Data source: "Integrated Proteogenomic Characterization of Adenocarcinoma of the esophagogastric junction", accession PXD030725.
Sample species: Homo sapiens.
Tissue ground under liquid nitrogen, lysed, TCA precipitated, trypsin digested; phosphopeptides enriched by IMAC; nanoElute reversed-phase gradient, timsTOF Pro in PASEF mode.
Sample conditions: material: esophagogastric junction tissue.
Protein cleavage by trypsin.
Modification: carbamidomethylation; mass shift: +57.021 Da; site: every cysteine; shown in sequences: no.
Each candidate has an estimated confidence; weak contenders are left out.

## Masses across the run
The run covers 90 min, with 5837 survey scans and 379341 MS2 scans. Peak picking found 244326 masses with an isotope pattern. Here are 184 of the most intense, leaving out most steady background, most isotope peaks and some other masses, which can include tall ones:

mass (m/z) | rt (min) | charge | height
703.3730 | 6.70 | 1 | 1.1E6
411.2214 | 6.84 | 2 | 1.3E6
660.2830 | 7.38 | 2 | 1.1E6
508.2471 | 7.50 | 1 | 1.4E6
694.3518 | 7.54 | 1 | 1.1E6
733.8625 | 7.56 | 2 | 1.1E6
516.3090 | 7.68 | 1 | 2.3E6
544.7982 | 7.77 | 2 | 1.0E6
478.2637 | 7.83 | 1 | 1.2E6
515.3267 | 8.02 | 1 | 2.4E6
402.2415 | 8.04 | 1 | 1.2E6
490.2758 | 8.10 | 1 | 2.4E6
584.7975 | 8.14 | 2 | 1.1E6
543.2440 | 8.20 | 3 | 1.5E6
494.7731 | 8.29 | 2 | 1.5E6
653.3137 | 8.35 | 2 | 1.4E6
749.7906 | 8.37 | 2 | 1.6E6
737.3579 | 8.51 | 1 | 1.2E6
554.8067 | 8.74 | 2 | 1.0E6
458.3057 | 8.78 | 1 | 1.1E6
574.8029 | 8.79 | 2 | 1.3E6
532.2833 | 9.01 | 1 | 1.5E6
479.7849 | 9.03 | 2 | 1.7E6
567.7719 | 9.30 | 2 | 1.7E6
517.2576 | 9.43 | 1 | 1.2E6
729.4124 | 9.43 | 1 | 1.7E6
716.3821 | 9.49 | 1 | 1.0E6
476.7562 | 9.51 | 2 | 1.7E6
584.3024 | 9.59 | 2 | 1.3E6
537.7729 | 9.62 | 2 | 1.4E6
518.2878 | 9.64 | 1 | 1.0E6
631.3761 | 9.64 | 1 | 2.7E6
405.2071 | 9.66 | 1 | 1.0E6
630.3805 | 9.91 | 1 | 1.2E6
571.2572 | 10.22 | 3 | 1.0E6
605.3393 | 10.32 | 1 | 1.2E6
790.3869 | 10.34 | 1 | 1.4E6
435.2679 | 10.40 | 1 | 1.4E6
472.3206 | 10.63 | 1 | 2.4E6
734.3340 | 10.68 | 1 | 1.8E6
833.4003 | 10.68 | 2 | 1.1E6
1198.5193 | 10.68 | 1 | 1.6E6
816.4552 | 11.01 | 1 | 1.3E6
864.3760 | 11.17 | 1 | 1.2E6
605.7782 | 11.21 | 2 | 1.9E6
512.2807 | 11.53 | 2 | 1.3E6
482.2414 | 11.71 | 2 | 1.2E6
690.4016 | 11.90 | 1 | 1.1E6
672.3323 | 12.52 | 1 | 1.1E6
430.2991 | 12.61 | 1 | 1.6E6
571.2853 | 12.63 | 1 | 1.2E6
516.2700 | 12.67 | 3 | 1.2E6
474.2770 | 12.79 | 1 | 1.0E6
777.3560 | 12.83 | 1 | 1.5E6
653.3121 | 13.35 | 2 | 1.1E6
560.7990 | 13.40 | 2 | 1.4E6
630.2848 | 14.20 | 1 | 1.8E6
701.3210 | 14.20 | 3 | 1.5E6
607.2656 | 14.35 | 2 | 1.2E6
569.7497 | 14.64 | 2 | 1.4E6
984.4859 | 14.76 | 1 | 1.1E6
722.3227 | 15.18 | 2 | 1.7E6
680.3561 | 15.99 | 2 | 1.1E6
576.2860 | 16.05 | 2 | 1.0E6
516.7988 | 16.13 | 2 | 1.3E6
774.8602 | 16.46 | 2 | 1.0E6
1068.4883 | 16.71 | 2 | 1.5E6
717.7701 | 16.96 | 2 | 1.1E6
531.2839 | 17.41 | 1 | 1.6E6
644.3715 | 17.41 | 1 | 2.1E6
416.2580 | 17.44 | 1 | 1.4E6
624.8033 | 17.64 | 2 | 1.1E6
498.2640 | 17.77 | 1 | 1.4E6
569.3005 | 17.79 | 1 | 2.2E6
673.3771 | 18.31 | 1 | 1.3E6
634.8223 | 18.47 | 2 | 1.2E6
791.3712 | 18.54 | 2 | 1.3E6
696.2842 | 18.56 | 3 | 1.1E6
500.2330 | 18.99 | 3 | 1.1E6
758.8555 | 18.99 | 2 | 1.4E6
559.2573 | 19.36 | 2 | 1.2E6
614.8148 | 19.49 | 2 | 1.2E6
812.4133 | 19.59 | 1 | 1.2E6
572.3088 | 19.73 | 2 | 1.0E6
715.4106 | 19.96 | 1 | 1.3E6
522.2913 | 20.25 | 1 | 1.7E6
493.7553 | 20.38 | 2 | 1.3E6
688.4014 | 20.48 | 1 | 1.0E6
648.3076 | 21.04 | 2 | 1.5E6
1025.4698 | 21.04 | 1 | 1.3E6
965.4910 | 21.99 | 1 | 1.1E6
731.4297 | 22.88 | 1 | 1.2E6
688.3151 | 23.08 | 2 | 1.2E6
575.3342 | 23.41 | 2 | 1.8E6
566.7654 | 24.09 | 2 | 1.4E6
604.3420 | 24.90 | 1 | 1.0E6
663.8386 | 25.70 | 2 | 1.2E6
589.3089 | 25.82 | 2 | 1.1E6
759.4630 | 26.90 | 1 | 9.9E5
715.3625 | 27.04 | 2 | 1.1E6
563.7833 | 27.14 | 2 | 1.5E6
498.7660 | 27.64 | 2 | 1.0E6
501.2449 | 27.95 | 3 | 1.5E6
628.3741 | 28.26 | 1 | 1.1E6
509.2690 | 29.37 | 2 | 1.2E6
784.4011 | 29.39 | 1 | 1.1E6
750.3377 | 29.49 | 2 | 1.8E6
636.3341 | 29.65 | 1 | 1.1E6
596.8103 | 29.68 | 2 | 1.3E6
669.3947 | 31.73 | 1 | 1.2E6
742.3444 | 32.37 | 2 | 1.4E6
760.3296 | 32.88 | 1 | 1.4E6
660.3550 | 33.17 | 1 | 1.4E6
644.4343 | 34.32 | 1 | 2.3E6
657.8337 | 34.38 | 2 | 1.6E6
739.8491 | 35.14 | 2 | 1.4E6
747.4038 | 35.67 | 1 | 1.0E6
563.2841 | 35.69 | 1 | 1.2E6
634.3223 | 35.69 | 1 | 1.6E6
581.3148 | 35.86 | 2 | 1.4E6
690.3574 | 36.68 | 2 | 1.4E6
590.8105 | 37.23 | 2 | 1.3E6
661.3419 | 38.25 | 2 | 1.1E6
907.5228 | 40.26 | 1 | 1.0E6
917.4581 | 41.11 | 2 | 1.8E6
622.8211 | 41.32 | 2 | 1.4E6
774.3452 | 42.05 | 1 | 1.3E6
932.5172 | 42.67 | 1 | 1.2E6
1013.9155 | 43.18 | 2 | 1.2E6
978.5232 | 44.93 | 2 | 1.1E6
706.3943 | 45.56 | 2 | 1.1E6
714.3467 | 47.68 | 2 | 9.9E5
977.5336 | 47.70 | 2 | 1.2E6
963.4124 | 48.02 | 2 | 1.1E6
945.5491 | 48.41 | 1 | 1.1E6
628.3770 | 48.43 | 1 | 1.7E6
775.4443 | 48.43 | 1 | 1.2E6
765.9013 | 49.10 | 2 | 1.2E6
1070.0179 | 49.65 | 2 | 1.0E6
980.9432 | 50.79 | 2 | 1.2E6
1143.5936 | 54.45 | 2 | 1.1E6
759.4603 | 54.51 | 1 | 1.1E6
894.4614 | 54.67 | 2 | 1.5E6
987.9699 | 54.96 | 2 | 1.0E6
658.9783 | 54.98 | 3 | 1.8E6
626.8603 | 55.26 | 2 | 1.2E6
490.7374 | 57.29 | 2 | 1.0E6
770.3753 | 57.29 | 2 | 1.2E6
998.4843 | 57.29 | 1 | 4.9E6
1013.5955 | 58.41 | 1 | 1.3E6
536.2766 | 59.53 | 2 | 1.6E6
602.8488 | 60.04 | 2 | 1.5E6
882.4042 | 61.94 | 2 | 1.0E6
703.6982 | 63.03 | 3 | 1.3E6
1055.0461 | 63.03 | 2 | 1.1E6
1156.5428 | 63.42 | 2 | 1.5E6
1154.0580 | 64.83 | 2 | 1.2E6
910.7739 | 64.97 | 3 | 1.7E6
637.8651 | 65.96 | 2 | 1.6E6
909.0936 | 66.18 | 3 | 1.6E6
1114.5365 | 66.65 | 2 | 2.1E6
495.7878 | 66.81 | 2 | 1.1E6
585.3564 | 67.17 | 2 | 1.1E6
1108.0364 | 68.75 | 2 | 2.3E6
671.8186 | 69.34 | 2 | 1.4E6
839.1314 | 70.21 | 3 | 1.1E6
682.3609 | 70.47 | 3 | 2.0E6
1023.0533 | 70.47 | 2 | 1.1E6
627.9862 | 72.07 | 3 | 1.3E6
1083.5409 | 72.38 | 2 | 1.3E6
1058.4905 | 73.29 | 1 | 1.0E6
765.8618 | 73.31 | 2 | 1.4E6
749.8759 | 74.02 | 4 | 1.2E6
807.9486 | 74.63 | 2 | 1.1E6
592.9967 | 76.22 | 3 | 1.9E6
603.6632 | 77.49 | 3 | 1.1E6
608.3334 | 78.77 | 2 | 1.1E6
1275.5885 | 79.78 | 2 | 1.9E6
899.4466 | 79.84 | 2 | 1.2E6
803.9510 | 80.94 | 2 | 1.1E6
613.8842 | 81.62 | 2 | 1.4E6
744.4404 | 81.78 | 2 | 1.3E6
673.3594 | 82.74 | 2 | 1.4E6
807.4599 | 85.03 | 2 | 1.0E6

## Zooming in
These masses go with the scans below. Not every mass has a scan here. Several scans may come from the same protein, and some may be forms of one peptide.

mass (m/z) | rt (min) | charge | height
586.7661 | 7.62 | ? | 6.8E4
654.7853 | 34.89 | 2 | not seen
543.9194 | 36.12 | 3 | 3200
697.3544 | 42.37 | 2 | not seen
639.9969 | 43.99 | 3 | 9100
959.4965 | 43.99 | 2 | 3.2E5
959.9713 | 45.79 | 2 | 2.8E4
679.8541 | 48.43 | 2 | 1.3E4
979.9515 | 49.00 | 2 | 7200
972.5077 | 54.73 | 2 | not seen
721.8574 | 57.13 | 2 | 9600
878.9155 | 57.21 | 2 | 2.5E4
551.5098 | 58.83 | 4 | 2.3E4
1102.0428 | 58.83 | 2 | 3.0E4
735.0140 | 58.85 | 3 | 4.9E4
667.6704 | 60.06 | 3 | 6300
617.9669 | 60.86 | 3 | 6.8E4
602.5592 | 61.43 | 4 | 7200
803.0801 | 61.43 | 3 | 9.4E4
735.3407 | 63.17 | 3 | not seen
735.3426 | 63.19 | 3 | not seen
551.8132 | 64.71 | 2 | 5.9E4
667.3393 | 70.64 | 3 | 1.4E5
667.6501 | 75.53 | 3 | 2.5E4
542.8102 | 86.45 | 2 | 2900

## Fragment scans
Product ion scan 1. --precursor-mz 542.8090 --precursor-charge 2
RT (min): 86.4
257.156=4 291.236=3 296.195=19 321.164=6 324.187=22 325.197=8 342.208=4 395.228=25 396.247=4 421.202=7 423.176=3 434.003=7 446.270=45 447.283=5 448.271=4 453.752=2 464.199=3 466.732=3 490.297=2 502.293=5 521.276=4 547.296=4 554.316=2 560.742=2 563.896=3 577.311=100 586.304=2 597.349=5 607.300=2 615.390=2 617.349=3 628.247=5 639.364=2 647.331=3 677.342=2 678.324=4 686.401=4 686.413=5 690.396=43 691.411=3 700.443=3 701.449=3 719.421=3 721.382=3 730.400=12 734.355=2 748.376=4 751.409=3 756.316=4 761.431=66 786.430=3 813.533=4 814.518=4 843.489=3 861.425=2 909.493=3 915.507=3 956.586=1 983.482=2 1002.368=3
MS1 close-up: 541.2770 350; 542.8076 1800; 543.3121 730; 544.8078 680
Fragment annotation:
y4	446.270
y5	577.311
y6	690.396
y7	761.431
b3	324.187
b4	395.228
y3-NH3	342.208
b5-H2O	490.297
a3	296.195
Hits:
#1 [Glu->pyro-Glu]-ELVALMSAIR | 0.40
Protein: Leukotriene A-4 hydrolase (LTA4H, P09960), if the peptide is right

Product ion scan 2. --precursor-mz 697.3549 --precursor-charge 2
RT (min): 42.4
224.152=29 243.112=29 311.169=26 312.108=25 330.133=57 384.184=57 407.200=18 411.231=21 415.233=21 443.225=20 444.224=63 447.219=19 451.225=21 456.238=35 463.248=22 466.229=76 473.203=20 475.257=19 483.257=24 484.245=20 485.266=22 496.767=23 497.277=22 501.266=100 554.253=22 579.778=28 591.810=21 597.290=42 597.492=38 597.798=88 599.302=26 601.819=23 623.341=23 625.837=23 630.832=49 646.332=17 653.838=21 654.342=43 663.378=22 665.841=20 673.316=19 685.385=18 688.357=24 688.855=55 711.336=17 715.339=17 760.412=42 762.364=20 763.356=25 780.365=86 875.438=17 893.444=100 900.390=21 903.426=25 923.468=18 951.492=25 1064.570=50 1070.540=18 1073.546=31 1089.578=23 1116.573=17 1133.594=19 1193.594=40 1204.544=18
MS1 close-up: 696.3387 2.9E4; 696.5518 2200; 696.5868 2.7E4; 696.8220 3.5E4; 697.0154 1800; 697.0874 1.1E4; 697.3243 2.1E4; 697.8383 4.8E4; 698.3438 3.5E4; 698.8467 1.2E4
Fragment annotation:
y2	243.112
y4	443.225
y7	780.365
y8	893.444
y8²⁺	447.219
y9²⁺	496.767
y11	1193.594
y11²⁺	597.290
y12²⁺	653.838
b5	501.266
b7	685.385
b9	951.492
b10	1064.570
y5-H2O	554.253
y7-H2O	762.364
y8-H2O	875.438
b4-H2O	384.184
b5-H2O	483.257
b5-NH3	484.245
b11-H2O	1133.594
prec-H2O²⁺	688.357
prec-NH3²⁺	688.855
Hits:
#1 SLSNVIAHEISHS | 0.99
Protein: Leukotriene A-4 hydrolase (LTA4H, P09960)

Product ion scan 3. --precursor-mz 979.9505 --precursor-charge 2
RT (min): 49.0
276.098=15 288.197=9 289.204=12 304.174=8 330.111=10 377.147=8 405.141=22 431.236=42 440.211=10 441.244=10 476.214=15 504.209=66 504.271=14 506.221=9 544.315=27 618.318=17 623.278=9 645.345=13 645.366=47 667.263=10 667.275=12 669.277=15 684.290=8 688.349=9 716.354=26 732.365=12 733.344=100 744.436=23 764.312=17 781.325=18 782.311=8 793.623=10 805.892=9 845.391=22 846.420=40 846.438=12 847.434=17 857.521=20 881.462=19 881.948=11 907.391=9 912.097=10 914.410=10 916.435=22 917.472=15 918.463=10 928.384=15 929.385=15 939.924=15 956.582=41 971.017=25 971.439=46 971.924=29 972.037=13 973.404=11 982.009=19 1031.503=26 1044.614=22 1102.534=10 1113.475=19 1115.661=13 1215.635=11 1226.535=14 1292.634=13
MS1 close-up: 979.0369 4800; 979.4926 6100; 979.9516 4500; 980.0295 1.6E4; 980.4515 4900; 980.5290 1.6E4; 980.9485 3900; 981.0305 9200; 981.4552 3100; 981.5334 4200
Fragment annotation:
y4	504.271
y5	618.318
y6	733.344
y7	846.438
y8	917.472
y9	1031.503
y11	1292.634
b2	276.098
b3	405.141
b4	504.209
b5	667.275
b6	781.325
b7	928.384
b9	1113.475
b10	1226.535
b4-CH4SO	440.211
a3	377.147
a4	476.214
prec-NH3²⁺	971.439
internal EVYN	506.221
b7+i	929.385
Hits:
#1 M[Oxidation]QEVYNFNAIN[Deamidated]NSEIR | 0.95
#2 M[Oxidation]QEVYNFNAINN[Deamidated]SEIR | 0.05
Protein: Leukotriene A-4 hydrolase (LTA4H, P09960)

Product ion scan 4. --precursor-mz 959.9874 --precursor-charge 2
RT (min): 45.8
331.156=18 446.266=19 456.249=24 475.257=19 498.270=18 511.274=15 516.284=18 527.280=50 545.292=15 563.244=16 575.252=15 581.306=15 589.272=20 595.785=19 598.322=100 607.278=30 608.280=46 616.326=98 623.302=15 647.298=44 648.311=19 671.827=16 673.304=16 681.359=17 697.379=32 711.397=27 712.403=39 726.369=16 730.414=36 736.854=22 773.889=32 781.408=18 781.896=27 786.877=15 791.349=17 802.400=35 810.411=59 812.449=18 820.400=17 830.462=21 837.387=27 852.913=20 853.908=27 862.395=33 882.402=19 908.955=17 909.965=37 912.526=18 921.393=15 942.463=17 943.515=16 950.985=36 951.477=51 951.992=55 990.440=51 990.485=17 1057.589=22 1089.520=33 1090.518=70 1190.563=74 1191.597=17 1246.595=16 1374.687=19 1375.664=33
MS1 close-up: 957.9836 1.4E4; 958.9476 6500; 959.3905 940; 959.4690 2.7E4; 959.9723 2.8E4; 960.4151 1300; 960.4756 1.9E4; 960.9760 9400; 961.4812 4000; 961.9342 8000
Fragment annotation:
y5	647.298
y7	862.395
y8	990.440
y9	1089.520
y10	1190.563
y10²⁺	595.785
y12	1374.687
y14²⁺	773.889
y15²⁺	802.400
b6	545.292
b7	616.326
b9	830.462
b11	1057.589
b5-H2O	456.249
b6-H2O	527.280
b7-H2O	598.322
b8-H2O	711.397
b9-H2O	812.449
prec-H2O²⁺	950.985
prec-NH3²⁺	951.477
Hits:
#1 TLTGTAALTVQSQEDN[Deamidated]LR | 0.90
Protein: Leukotriene A-4 hydrolase (LTA4H, P09960)

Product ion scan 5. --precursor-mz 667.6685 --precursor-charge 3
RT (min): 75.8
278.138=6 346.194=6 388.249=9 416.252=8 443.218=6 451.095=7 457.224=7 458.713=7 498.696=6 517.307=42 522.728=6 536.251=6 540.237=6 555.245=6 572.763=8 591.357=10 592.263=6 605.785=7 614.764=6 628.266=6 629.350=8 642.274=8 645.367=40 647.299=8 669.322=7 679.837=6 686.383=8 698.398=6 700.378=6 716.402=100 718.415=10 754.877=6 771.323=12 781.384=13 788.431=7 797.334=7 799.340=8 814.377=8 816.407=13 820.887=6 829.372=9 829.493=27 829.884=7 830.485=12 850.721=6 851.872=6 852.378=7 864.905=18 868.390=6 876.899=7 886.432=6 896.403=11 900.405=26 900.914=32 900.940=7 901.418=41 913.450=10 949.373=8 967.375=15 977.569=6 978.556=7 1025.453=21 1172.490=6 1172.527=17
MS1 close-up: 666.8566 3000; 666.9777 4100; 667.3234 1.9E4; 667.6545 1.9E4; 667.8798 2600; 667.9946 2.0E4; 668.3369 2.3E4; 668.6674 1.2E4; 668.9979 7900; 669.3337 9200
Fragment annotation:
y4	517.307
y5	645.367
y6	716.402
y7	829.493
b5	540.237
b7	781.384
b8	896.403
b9	1025.453
b10	1172.527
y6-H2O	698.398
Hits:
#1 DLSSHQLN[Deamidated]EFLAQTLQR | 0.98
Protein: Leukotriene A-4 hydrolase (LTA4H, P09960)

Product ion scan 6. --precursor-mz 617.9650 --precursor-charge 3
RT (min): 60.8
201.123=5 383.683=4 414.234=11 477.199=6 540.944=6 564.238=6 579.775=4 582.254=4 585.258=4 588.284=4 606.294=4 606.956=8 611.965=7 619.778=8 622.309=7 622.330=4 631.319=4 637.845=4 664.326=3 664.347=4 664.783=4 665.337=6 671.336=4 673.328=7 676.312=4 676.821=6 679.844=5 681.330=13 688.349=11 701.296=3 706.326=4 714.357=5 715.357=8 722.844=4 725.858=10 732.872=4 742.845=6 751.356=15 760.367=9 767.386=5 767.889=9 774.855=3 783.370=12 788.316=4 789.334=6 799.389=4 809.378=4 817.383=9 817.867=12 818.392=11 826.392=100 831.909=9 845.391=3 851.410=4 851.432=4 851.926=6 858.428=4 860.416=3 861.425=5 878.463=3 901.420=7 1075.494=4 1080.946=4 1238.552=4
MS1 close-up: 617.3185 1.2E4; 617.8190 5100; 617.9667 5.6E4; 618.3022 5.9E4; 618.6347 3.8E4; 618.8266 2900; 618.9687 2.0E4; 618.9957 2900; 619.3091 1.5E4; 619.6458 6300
Relative to scan 2, the neutral mass is about 458.18 Da heavier. Moved by the same mass, divided by the ion's charge: that scan's y2 to 701.296 (y6 here), y4 to 901.420 (y8 here), y7 to 1238.552 (y11 here), y8²⁺ to 676.312 (y12²⁺ here), y9²⁺ to 725.858 (y13²⁺ here).
Fragment annotation:
y5	564.238
y6	701.296
y8	901.420
y11	1238.552
y11²⁺	619.778
y12²⁺	676.312
y13²⁺	725.858
y15²⁺	826.392
b2	201.123
b13²⁺	688.349
b15²⁺	831.909
b16²⁺	860.416
y15-H2O²⁺	817.383
y15-NH3²⁺	817.867
b13-NH3²⁺	679.844
b16-H2O²⁺	851.410
prec-H2O³⁺	611.965
internal LSNV	414.234
Hits:
#1 SLSNVIAHEISHSWTGN | 0.99
Protein: Leukotriene A-4 hydrolase (LTA4H, P09960)

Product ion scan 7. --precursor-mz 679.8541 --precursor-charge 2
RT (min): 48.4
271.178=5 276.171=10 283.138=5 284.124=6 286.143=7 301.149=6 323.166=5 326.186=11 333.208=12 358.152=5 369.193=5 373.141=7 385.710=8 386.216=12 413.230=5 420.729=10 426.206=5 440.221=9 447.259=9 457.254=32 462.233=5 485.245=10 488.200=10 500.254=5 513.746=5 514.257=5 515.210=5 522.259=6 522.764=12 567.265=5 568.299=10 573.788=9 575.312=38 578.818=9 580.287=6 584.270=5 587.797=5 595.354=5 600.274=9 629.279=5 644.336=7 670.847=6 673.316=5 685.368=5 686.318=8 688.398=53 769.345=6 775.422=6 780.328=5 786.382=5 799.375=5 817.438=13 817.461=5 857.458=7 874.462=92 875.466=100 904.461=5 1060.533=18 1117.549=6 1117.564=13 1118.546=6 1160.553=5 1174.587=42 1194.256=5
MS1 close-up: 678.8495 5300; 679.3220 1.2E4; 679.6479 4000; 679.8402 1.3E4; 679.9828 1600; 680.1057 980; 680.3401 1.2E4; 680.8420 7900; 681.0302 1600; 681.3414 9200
Fragment annotation:
y3	333.208
y4	447.259
y5	575.312
y6	688.398
y7	817.438
y8	874.462
y9	1060.533
y10	1117.564
y11	1174.587
y11²⁺	587.797
y12²⁺	644.336
b5	485.245
y9-NH3²⁺	522.259
a5	457.254
prec-H2O²⁺	670.847
internal NSV-H2O	283.138
internal NSV	301.149
internal GGWG	358.152
y8+i	875.466
Hits:
#1 ALGGWGELQNSVK | 0.99
Protein: Leukotriene A-4 hydrolase (LTA4H, P09960)

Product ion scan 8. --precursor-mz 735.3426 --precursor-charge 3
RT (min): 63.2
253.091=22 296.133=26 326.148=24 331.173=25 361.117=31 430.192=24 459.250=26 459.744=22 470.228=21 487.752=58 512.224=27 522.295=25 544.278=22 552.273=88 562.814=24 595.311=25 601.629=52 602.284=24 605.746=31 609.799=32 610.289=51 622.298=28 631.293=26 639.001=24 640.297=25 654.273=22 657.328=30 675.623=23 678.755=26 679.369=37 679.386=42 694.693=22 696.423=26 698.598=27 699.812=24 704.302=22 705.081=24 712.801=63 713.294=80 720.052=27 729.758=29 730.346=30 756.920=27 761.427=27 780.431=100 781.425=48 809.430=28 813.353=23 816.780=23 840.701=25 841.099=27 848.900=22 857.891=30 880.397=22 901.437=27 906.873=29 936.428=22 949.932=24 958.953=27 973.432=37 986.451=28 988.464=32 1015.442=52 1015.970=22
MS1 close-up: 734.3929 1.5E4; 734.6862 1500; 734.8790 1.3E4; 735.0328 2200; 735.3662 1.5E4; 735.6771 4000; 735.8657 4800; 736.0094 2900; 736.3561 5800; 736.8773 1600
Fragment annotation:
y5	679.369
y6	780.431
y7²⁺	459.250
y8²⁺	487.752
y9²⁺	552.273
y10²⁺	609.799
y14²⁺	901.437
y15²⁺	958.953
b7	986.451
b11²⁺	712.801
b16²⁺	1015.442
y11-H2O²⁺	657.328
y15-H2O²⁺	949.932
b11-NH3²⁺	704.302
internal GHT	296.133
Hits:
#1 TWDHFWLN[Deamidated]EGHTVYLER | 0.98
Protein: Leukotriene A-4 hydrolase (LTA4H, P09960)

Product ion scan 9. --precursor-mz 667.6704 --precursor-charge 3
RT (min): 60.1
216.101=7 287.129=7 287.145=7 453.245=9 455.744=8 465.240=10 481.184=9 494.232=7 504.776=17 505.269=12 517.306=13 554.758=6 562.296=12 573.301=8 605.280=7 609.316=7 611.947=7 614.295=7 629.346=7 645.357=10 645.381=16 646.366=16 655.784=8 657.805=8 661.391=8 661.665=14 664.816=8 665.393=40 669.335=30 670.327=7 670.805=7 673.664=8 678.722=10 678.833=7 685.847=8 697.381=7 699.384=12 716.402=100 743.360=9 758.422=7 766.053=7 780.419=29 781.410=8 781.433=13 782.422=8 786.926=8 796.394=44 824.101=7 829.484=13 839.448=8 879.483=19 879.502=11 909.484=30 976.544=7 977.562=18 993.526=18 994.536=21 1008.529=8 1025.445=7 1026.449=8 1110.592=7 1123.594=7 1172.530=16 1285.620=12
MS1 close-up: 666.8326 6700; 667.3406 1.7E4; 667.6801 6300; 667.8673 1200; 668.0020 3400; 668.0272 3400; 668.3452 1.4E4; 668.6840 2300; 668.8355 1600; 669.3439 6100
The same precursor as scan 5, but 16 min earlier. Shared peaks include that scan's b9, b10, y4, y5, y6 and y7.
Fragment annotation:
y4	517.306
y5	645.357
y6	716.402
y7	829.484
y8	976.544
b9	1025.445
b10	1172.530
b11	1285.620
b12²⁺	678.833
y6-NH3	699.384
prec-H2O³⁺	661.665
internal HQLN[Deamidated]	494.232
b9+i	1026.449
Hits:
#1 DLSSHQLN[Deamidated]EFLAQTLQR | 0.60
#2 DLSSHQ[Deamidated]LNEFLAQTLQR | 0.15
Protein: Leukotriene A-4 hydrolase (LTA4H, P09960), if the peptide is right

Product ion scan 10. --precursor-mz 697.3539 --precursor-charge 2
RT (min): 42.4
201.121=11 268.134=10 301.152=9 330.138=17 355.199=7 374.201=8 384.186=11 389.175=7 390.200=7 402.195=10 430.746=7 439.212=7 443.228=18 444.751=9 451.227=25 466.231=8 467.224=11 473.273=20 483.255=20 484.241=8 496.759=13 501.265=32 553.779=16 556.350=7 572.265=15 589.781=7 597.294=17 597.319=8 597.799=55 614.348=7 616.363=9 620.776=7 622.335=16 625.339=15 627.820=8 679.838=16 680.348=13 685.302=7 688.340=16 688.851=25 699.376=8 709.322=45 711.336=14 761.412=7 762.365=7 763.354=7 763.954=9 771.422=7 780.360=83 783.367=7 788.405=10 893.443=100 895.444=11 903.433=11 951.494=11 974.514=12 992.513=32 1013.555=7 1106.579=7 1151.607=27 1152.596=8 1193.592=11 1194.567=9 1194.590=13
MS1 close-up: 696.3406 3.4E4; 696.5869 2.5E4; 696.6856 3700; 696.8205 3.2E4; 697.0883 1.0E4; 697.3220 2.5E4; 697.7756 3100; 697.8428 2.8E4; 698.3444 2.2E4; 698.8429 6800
Same precursor as scan 2 and at about the same time. Recurring here: that scan's b5, b9, y4, y7, y8, y9²⁺, y11 and y11²⁺.
Fragment annotation:
y3	330.138
y4	443.228
y5	572.265
y6	709.322
y7	780.360
y8	893.443
y9	992.513
y9²⁺	496.759
y10²⁺	553.779
y11	1193.592
y11²⁺	597.294
b2	201.121
b4	402.195
b5	501.265
b6	614.348
b9	951.494
b11	1151.607
y9-H2O	974.514
b4-H2O	384.186
b5-H2O	483.255
b5-NH3	484.241
b6-NH3	597.319
a4	374.201
a5	473.273
prec-H2O²⁺	688.340
prec-NH3²⁺	688.851
internal SNV	301.152
internal IAHE	451.227
internal HEIS	467.224
y11+i	1194.590
Hits:
#1 SLSNVIAHEISHS | 0.99
Protein: Leukotriene A-4 hydrolase (LTA4H, P09960)

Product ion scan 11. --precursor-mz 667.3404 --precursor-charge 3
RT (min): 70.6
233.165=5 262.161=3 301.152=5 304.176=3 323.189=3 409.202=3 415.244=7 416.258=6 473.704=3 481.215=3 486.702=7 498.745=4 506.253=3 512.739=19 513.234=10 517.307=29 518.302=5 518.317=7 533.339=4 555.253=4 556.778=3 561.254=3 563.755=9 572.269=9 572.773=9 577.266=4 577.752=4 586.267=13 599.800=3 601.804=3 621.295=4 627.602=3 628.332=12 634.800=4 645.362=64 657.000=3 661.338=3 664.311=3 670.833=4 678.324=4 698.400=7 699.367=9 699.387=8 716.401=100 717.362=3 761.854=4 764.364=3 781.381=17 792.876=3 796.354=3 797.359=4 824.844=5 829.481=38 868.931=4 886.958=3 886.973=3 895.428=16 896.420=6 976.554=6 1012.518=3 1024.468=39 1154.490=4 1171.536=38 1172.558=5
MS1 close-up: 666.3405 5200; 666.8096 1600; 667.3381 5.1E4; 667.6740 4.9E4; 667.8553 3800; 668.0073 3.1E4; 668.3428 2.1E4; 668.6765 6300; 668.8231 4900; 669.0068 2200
Against scan 5, the neutral mass is about 0.98 Da lighter. Shared peaks include scan 5's b7, y4, y5, y6 and y7. Shifted by that mass: scan 5's b8 to 895.428, b9 to 1024.468, b10 to 1171.536.
Fragment annotation:
y3	416.258
y4	517.307
y5	645.362
y5²⁺	323.189
y6	716.401
y7	829.481
y7²⁺	415.244
y8	976.554
b7	781.381
b8	895.428
b9	1024.468
b9²⁺	512.739
b10	1171.536
b10²⁺	586.267
b12²⁺	678.324
b14²⁺	792.876
y5-NH3	628.332
y6-H2O	698.400
y6-NH3	699.387
y10-NH3²⁺	601.804
b7-NH3	764.364
b10-NH3	1154.490
b10-H2O²⁺	577.266
b10-NH3²⁺	577.752
prec-H2O³⁺	661.338
internal AQT	301.152
Hits:
#1 DLSSHQLNEFLAQTLQR | 0.99
Protein: Leukotriene A-4 hydrolase (LTA4H, P09960)

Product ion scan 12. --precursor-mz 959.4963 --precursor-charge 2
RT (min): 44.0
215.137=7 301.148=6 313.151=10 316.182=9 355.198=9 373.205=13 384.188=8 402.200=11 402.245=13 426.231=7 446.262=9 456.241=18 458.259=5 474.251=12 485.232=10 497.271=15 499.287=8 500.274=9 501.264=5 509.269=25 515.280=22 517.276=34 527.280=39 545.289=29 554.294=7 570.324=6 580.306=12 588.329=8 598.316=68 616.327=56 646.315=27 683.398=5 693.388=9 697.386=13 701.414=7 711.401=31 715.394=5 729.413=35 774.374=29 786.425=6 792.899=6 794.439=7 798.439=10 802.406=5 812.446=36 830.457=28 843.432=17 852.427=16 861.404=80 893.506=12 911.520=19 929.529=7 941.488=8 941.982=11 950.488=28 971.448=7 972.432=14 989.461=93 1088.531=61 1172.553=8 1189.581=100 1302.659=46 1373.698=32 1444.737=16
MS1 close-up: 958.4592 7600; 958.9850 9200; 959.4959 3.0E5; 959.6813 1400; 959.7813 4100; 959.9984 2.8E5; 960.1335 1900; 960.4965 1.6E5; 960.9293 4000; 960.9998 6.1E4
Relative to scan 4, the neutral mass is about 0.98 Da lighter. Shared peaks include scan 4's b6, b7 and b9. Shifted by that mass: scan 4's y5 to 646.315, y7 to 861.404, y8 to 989.461, y9 to 1088.531, y10 to 1189.581.
Fragment annotation:
y3	402.245
y4	517.276
y5	646.315
y6	774.374
y7	861.404
y8	989.461
y9	1088.531
y10	1189.581
y11	1302.659
y12	1373.698
y13	1444.737
y16²⁺	852.427
b2	215.137
b3	316.182
b4	373.205
b5	474.251
b6	545.289
b7	616.327
b8	729.413
b9	830.457
b10	929.529
y8-H2O	971.448
y8-NH3	972.432
y10-NH3	1172.553
y15-H2O²⁺	792.899
y16-H2O²⁺	843.432
b4-H2O	355.198
b5-H2O	456.241
b6-H2O	527.280
b7-H2O	598.316
b8-H2O	711.401
b9-H2O	812.446
b10-H2O	911.520
a5	446.262
a7	588.329
a8	701.414
prec-H2O²⁺	950.488
internal GTAA	301.148
Hits:
#1 TLTGTAALTVQSQEDNLR | 0.99
Protein: Leukotriene A-4 hydrolase (LTA4H, P09960)

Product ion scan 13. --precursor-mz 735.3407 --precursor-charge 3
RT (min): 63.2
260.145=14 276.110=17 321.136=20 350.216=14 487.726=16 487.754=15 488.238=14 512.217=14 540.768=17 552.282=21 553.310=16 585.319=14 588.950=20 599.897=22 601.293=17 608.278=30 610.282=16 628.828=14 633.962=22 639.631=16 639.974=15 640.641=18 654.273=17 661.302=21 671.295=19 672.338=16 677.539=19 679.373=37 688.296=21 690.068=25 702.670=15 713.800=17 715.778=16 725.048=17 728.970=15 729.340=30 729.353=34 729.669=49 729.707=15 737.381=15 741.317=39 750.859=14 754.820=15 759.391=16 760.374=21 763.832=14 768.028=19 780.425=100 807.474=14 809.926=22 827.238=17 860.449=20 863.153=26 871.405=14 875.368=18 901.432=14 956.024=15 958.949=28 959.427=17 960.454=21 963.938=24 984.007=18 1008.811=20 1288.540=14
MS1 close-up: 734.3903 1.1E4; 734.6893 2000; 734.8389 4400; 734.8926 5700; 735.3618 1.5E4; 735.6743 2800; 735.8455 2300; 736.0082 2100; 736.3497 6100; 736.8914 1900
Same precursor as scan 8 and at about the same time. Recurring here: scan 8's y5, y6, y8²⁺, y9²⁺, y14²⁺ and y15²⁺.
Fragment annotation:
y5	679.373
y6	780.425
y8²⁺	487.754
y9²⁺	552.282
y14²⁺	901.432
y14³⁺	601.293
y15²⁺	958.949
y15³⁺	639.631
y12-NH3²⁺	750.859
b12-NH3²⁺	754.820
prec-H2O³⁺	729.340
prec-NH3³⁺	729.669
Hits:
#1 TWDHFWLN[Deamidated]EGHTVYLER | 0.60
Protein: Leukotriene A-4 hydrolase (LTA4H, P09960), if the peptide is right

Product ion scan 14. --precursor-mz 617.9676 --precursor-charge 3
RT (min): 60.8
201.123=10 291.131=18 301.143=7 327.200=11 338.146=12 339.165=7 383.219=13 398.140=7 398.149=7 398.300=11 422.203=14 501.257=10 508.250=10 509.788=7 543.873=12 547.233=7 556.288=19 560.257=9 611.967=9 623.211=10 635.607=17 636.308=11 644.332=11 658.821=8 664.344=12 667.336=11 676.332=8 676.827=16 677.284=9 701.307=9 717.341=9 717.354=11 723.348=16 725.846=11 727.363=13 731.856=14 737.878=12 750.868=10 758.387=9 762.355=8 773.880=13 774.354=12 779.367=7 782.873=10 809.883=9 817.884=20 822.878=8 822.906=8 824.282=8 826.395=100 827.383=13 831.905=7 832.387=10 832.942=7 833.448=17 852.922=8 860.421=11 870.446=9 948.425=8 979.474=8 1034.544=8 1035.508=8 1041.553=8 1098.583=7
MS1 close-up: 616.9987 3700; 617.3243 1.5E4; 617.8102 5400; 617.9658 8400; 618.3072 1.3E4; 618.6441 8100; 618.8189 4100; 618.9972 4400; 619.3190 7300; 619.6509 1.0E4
Same precursor as scan 6 and at about the same time. Recurring here: scan 6's b2, b15²⁺, b16²⁺, y6, y13²⁺ and y15²⁺.
Fragment annotation:
y3	291.131
y6	701.307
y12²⁺	676.332
y13²⁺	725.846
y14²⁺	782.873
y15²⁺	826.395
b2	201.123
b5	501.257
b15²⁺	831.905
b16²⁺	860.421
y13-NH3²⁺	717.341
y14-H2O²⁺	773.880
y14-NH3²⁺	774.354
y15-NH3²⁺	817.884
b15-H2O²⁺	822.906
prec-H2O³⁺	611.967
internal NVI	327.200
internal AHE	338.146
Hits:
#1 SLSNVIAHEISHSWTGN | 0.99
Protein: Leukotriene A-4 hydrolase (LTA4H, P09960)

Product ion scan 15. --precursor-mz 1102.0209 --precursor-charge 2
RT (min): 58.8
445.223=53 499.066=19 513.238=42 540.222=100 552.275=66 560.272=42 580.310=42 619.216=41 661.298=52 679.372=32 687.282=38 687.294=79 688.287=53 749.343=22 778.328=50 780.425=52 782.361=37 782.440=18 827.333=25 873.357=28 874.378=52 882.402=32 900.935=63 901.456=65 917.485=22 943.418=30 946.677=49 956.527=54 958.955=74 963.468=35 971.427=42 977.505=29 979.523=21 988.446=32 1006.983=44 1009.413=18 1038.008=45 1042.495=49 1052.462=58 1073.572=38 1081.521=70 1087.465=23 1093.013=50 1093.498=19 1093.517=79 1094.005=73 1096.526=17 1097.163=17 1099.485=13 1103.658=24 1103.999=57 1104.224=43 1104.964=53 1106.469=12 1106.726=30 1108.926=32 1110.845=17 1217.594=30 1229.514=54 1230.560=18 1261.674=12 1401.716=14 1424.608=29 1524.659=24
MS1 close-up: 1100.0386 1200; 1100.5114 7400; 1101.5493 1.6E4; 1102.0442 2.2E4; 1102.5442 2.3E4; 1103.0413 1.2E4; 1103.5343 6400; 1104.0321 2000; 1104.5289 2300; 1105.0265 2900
Against scan 8, this peptide measures about 0.98 Da lighter. The peaks in common include that scan's y5, y6 and y9²⁺. Moved by the same mass, divided by the ion's charge: scan 8's y14²⁺ to 900.935.
Fragment annotation:
y4	580.310
y5	679.372
y6	780.425
y7	917.485
y9²⁺	552.275
y10	1217.594
y14²⁺	900.935
b4	540.222
b5	687.294
b6	873.357
b9	1229.514
b12	1524.659
y16-H2O²⁺	1042.495
prec-H2O²⁺	1093.013
prec-NH3²⁺	1093.517
Hits:
#1 TWDHFWLNEGHTVYLER | 0.99
Protein: Leukotriene A-4 hydrolase (LTA4H, P09960)

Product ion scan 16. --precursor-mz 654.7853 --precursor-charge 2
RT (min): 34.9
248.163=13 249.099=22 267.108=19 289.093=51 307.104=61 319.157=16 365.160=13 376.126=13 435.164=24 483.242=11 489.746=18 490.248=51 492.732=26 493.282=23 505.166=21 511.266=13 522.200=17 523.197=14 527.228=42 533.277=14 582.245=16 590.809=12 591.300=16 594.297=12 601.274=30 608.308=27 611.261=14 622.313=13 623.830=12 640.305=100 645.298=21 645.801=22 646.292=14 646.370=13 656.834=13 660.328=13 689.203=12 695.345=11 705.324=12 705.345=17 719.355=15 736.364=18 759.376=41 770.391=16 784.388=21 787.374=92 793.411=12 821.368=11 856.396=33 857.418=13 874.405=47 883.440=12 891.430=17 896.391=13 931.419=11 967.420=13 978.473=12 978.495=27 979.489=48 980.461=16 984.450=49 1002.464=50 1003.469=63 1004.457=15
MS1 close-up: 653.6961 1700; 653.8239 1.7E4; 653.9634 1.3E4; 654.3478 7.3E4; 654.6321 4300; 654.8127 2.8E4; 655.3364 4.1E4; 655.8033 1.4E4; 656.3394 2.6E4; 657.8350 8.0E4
Fragment annotation:
y2	307.104
y3	435.164
y4	522.200
b2	267.108
b5	640.305
b6	787.374
b7	874.405
b8	1002.464
y2-H2O	289.093
y4-NH3	505.166
b2-H2O	249.099
b7-H2O	856.396
b8-H2O	984.450
b8-H2O²⁺	492.732
a6	759.376
internal SQC	376.126
internal HPYL	511.266
internal FSQC	523.197
internal PYLFS	608.308
internal PYLFSQ	736.364
Hits:
#1 EHPYLFSQCQ | 0.99
Protein: Leukotriene A-4 hydrolase (LTA4H, P09960)

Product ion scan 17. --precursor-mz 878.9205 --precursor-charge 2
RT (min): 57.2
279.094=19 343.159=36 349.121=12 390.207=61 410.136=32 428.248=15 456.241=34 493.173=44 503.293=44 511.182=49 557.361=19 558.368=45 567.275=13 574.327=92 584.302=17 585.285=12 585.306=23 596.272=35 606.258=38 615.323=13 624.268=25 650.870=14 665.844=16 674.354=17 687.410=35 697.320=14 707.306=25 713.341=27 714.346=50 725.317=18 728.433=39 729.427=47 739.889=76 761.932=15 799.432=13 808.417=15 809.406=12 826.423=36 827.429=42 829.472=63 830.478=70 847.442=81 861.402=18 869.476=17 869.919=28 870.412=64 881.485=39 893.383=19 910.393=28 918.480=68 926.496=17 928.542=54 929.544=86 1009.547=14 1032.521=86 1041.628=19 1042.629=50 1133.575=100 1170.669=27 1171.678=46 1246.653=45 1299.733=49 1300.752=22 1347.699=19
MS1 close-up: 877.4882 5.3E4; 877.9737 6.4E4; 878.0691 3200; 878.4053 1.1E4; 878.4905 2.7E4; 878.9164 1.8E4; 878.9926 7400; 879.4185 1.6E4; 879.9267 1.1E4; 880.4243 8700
Fragment annotation:
y3	390.207
y4	503.293
y5	574.327
y6	687.410
y7	847.442
y8	918.480
y9	1032.521
y10	1133.575
y11	1246.653
y12	1347.699
y12²⁺	674.354
b2	279.094
b3	410.136
b4	511.182
b5	624.268
b6	725.317
b8	910.393
y11-NH3²⁺	615.323
y12-NH3²⁺	665.844
b4-H2O	493.173
b5-H2O	606.258
b6-H2O	707.306
a5	596.272
a6	697.320
prec-H2O²⁺	869.919
prec-NH3²⁺	870.412
Hits:
#1 YDMTLTNACIALSQR | 0.99
Protein: Leukotriene A-4 hydrolase (LTA4H, P09960)

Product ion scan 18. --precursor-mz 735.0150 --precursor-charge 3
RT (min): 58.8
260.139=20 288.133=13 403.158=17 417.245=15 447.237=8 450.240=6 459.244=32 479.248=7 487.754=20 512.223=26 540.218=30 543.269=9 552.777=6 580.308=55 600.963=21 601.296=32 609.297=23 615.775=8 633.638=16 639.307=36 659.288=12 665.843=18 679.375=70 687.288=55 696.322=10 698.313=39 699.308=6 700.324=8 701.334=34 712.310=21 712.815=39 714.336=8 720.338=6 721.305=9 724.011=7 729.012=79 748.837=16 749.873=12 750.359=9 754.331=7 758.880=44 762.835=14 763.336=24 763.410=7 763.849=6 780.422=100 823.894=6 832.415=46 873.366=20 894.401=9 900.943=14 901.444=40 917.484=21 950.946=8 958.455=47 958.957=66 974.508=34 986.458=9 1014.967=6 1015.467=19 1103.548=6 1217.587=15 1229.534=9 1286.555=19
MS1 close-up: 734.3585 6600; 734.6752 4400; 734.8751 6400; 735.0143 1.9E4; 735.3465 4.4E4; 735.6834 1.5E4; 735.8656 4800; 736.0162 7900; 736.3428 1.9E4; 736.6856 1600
Same neutral mass as scan 15, at another charge and at about the same time. The peaks in common include that scan's b6, b9, y4, y5, y6, y7, y10 and y14²⁺.
Fragment annotation:
y3	417.245
y4	580.308
y5	679.375
y6	780.422
y7	917.484
y7²⁺	459.244
y8	974.508
y8²⁺	487.754
y9	1103.548
y10	1217.587
y10²⁺	609.297
y11²⁺	665.843
y12²⁺	758.880
y13²⁺	832.415
y14²⁺	900.943
y14³⁺	600.963
y15²⁺	958.455
y15³⁺	639.307
y16³⁺	701.334
b2	288.133
b3	403.158
b4	540.218
b5	687.288
b6	873.366
b7	986.458
b9	1229.534
b10	1286.555
b11²⁺	712.310
b12²⁺	762.835
b16²⁺	1014.967
y7-H2O²⁺	450.240
y9-H2O²⁺	543.269
y12-H2O²⁺	749.873
y12-NH3²⁺	750.359
y13-NH3²⁺	823.894
a2	260.139
a4	512.223
a5	659.288
prec-H2O³⁺	729.012
internal FWL	447.237
y14³⁺+i	601.296
b12²⁺+i	763.336
y15²⁺+i	958.957
Hits:
#1 TWDHFWLNEGHTVYLER | 0.99
Protein: Leukotriene A-4 hydrolase (LTA4H, P09960)

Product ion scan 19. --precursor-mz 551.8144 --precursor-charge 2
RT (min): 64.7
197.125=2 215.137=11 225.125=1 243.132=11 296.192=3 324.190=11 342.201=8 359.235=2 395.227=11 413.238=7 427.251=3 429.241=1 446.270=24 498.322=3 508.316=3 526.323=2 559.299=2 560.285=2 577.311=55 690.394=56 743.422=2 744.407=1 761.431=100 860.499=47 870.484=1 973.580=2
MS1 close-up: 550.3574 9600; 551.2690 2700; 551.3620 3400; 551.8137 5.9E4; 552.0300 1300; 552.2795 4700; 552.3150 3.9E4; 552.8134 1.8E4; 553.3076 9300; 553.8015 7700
Fragment annotation:
y3	359.235
y4	446.270
y5	577.311
y6	690.394
y7	761.431
y8	860.499
y9	973.580
b2	243.132
b3	342.201
b4	413.238
b5	526.323
y4-NH3	429.241
y5-H2O	559.299
y5-NH3	560.285
y7-H2O	743.422
b2-H2O	225.125
b3-H2O	324.190
b4-H2O	395.227
b5-H2O	508.316
a2	215.137
Hits:
#1 ELVALMSAIR | 0.99
Protein: Leukotriene A-4 hydrolase (LTA4H, P09960)

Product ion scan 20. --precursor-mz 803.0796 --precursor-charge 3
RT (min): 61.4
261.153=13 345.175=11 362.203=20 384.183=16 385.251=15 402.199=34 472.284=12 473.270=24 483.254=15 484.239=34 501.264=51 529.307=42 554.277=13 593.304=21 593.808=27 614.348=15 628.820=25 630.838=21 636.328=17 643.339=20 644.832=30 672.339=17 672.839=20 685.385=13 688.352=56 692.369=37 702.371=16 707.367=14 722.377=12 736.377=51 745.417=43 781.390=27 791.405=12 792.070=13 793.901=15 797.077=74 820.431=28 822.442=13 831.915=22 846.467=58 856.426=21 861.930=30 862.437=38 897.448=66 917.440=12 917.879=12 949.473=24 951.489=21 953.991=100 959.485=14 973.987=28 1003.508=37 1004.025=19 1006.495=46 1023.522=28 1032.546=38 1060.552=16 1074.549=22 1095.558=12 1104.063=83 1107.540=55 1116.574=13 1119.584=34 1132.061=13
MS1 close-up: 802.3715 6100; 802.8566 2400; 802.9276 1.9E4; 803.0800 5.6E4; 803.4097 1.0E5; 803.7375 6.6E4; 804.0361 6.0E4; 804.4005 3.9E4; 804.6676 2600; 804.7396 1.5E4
Compared with scan 14, this peptide measures about 555.34 Da heavier. The peaks in common include that scan's b5 and b15²⁺. Moved by the same mass, divided by the ion's charge: scan 14's y3 to 846.467 (y8 here), y12²⁺ to 953.991 (y17²⁺ here), y14²⁺ to 1060.552 (y19²⁺ here), y15²⁺ to 1104.063 (y20²⁺ here).
Fragment annotation:
y2	261.153
y3	362.203
y7	745.417
y8	846.467
y9	1032.546
y10	1119.584
y11²⁺	628.820
y12²⁺	672.339
y15²⁺	861.930
y16²⁺	897.448
y17²⁺	953.991
y19²⁺	1060.552
y19³⁺	707.367
y20²⁺	1104.063
y20³⁺	736.377
b4	402.199
b5	501.264
b6	614.348
b7	685.385
b8	822.442
b9	951.489
b12²⁺	644.832
b13²⁺	688.352
b14²⁺	781.390
b15²⁺	831.915
b17²⁺	917.440
b18²⁺	973.987
b19²⁺	1023.522
y3-NH3	345.175
y20-NH3²⁺	1095.558
b4-H2O	384.183
b5-H2O	483.254
b5-NH3	484.239
b12-NH3²⁺	636.328
a5	473.270
prec-H2O³⁺	797.077
y12²⁺+i	672.839
y15²⁺+i	862.437
Hits:
#1 SLSNVIAHEISHSWTGNLVTNK | 0.99
Protein: Leukotriene A-4 hydrolase (LTA4H, P09960)

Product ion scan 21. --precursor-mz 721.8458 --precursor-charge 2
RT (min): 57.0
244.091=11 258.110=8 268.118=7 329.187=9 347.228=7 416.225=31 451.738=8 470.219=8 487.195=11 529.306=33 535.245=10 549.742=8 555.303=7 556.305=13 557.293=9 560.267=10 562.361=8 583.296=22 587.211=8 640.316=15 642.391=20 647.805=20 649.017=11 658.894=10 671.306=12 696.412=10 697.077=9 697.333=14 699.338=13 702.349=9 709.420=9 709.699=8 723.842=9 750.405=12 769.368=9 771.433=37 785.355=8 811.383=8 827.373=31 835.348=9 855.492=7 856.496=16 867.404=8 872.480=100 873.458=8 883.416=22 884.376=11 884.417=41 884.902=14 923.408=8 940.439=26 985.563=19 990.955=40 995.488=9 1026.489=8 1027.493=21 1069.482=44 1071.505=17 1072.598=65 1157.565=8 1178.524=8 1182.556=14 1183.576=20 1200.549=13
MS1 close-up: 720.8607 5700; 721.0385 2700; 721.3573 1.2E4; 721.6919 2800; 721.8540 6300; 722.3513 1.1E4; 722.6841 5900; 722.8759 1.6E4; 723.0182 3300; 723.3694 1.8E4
Fragment annotation:
y5	560.267
b4	470.219
b5	583.296
b6	640.316
b7	697.333
b8	883.416
b9	940.439
b10	1069.482
b10²⁺	535.245
b11	1182.556
y2-NH3	244.091
y7-H2O	785.355
y10-H2O	1026.489
y10-NH3	1027.493
b9-NH3	923.408
a5	555.303
Hits:
#1 HFNALGGWGELQN | 0.99
Protein: Leukotriene A-4 hydrolase (LTA4H, P09960)

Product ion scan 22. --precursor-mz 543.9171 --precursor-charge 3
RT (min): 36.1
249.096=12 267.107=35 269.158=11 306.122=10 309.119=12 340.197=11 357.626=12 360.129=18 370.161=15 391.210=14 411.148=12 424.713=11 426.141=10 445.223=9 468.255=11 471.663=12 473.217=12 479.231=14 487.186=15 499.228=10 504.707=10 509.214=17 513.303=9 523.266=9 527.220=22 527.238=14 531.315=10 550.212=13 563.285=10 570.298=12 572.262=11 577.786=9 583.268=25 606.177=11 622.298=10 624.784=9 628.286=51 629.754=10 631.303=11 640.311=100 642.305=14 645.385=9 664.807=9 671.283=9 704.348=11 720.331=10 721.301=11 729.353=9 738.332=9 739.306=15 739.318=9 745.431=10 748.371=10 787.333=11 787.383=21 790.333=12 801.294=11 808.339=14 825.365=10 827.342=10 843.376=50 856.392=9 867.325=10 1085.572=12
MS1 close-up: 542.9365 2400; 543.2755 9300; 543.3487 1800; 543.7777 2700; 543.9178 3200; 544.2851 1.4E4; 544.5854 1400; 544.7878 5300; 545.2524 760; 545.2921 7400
Relative to scan 16, the neutral mass is about 321.17 Da heavier. Shared peaks include scan 16's b2, b5 and b6. Moved by the same mass: that scan's y2 to 628.286 (y5 here), y4 to 843.376 (y7 here).
Fragment annotation:
y2	269.158
y3	340.197
y4	468.255
y5	628.286
y7	843.376
b2	267.107
b4	527.220
b5	640.311
b6	787.383
y6-NH3	739.318
y6-NH3²⁺	370.161
y7-H2O	825.365
y10-H2O²⁺	624.784
b2-H2O	249.096
b4-H2O	509.214
b5-H2O	622.298
b7-H2O	856.392
a4	499.228
internal CQAI	473.217
Hits:
#1 EHPYLFSQCQAIH | 0.99
Protein: Leukotriene A-4 hydrolase (LTA4H, P09960)

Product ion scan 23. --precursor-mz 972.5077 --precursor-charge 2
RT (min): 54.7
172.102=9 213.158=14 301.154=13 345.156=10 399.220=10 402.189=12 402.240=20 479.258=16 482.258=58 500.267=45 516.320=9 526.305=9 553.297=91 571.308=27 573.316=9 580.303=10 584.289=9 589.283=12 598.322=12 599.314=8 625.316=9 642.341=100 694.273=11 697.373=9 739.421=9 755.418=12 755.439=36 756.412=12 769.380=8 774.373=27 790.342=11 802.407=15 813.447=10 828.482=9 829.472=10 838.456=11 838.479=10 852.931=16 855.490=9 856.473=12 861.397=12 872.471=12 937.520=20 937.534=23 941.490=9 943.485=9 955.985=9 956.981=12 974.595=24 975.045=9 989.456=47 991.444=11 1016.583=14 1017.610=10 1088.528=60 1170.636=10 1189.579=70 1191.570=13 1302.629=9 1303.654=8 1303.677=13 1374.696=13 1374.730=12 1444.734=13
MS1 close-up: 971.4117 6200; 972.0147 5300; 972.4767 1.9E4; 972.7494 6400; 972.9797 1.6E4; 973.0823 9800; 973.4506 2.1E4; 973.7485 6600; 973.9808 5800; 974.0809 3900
Against scan 12, the neutral mass is about 26.02 Da heavier. Recurring here: that scan's y3, y6, y7, y8, y9, y10 and y13. Moved by the same mass: that scan's b4 to 399.220, b5 to 500.267, b6 to 571.308, b7 to 642.341, b8 to 755.439.
Fragment annotation:
y3	402.240
y6	774.373
y7	861.397
y8	989.456
y9	1088.528
y10	1189.579
y13	1444.734
b4	399.220
b5	500.267
b6	571.308
b7	642.341
b8	755.439
b9	856.473
b12	1170.636
b5-H2O	482.258
b6-H2O	553.297
b9-H2O	838.456
b10-H2O	937.534
a2	213.158
a9	828.482
Hits:
#1 [Delta:H(2)C(2)]-TLTGTAALTVQSQEDNLR | 0.90
Protein: Leukotriene A-4 hydrolase (LTA4H, P09960)

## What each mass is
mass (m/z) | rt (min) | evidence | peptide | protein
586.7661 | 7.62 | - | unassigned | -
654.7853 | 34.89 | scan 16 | EHPYLFSQCQ | LTA4H
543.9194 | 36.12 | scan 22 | EHPYLFSQCQAIH | LTA4H
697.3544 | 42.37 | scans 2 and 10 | SLSNVIAHEISHS | LTA4H
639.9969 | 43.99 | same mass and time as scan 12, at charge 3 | TLTGTAALTVQSQEDNLR | LTA4H
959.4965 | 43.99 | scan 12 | TLTGTAALTVQSQEDNLR | LTA4H
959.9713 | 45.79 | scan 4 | TLTGTAALTVQSQEDN[Deamidated]LR | LTA4H
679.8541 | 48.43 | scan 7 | ALGGWGELQNSVK | LTA4H
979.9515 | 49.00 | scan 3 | M[Oxidation]QEVYNFNAIN[Deamidated]NSEIR (site uncertain) | LTA4H
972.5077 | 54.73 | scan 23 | [Delta:H(2)C(2)]-TLTGTAALTVQSQEDNLR | LTA4H
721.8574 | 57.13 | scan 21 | HFNALGGWGELQN | LTA4H
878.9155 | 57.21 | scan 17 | YDMTLTNACIALSQR | LTA4H
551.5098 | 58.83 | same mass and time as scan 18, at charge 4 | TWDHFWLNEGHTVYLER | LTA4H
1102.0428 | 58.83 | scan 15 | TWDHFWLNEGHTVYLER | LTA4H
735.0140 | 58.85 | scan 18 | TWDHFWLNEGHTVYLER | LTA4H
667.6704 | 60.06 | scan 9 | DLSSHQLN[Deamidated]EFLAQTLQR (uncertain) | LTA4H, if the peptide is right
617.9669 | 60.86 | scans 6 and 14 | SLSNVIAHEISHSWTGN | LTA4H
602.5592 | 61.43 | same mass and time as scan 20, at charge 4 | SLSNVIAHEISHSWTGNLVTNK | LTA4H
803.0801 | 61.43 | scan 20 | SLSNVIAHEISHSWTGNLVTNK | LTA4H
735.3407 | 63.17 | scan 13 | TWDHFWLN[Deamidated]EGHTVYLER (uncertain) | LTA4H, if the peptide is right
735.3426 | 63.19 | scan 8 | TWDHFWLN[Deamidated]EGHTVYLER | LTA4H
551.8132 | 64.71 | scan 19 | ELVALMSAIR | LTA4H
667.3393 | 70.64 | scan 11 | DLSSHQLNEFLAQTLQR | LTA4H
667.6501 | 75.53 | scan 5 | DLSSHQLN[Deamidated]EFLAQTLQR | LTA4H
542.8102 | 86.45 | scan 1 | [Glu->pyro-Glu]-ELVALMSAIR (only a guess) | LTA4H, if the peptide is right

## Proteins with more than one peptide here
- Scans 2, 3, 4, 5, 6, 7, 8, 10, 11, 12, 14, 15, 16, 17, 18, 19, 20, 21, 22 and 23: 13 peptides of Leukotriene A-4 hydrolase (LTA4H, P09960). These scans cover residues 34-51, 128-140, 166-175, 289-327, 340-355, 461-475, 494-510 and 521-536 of its 611 residues. Scans 1, 9 and 13 may belong here too.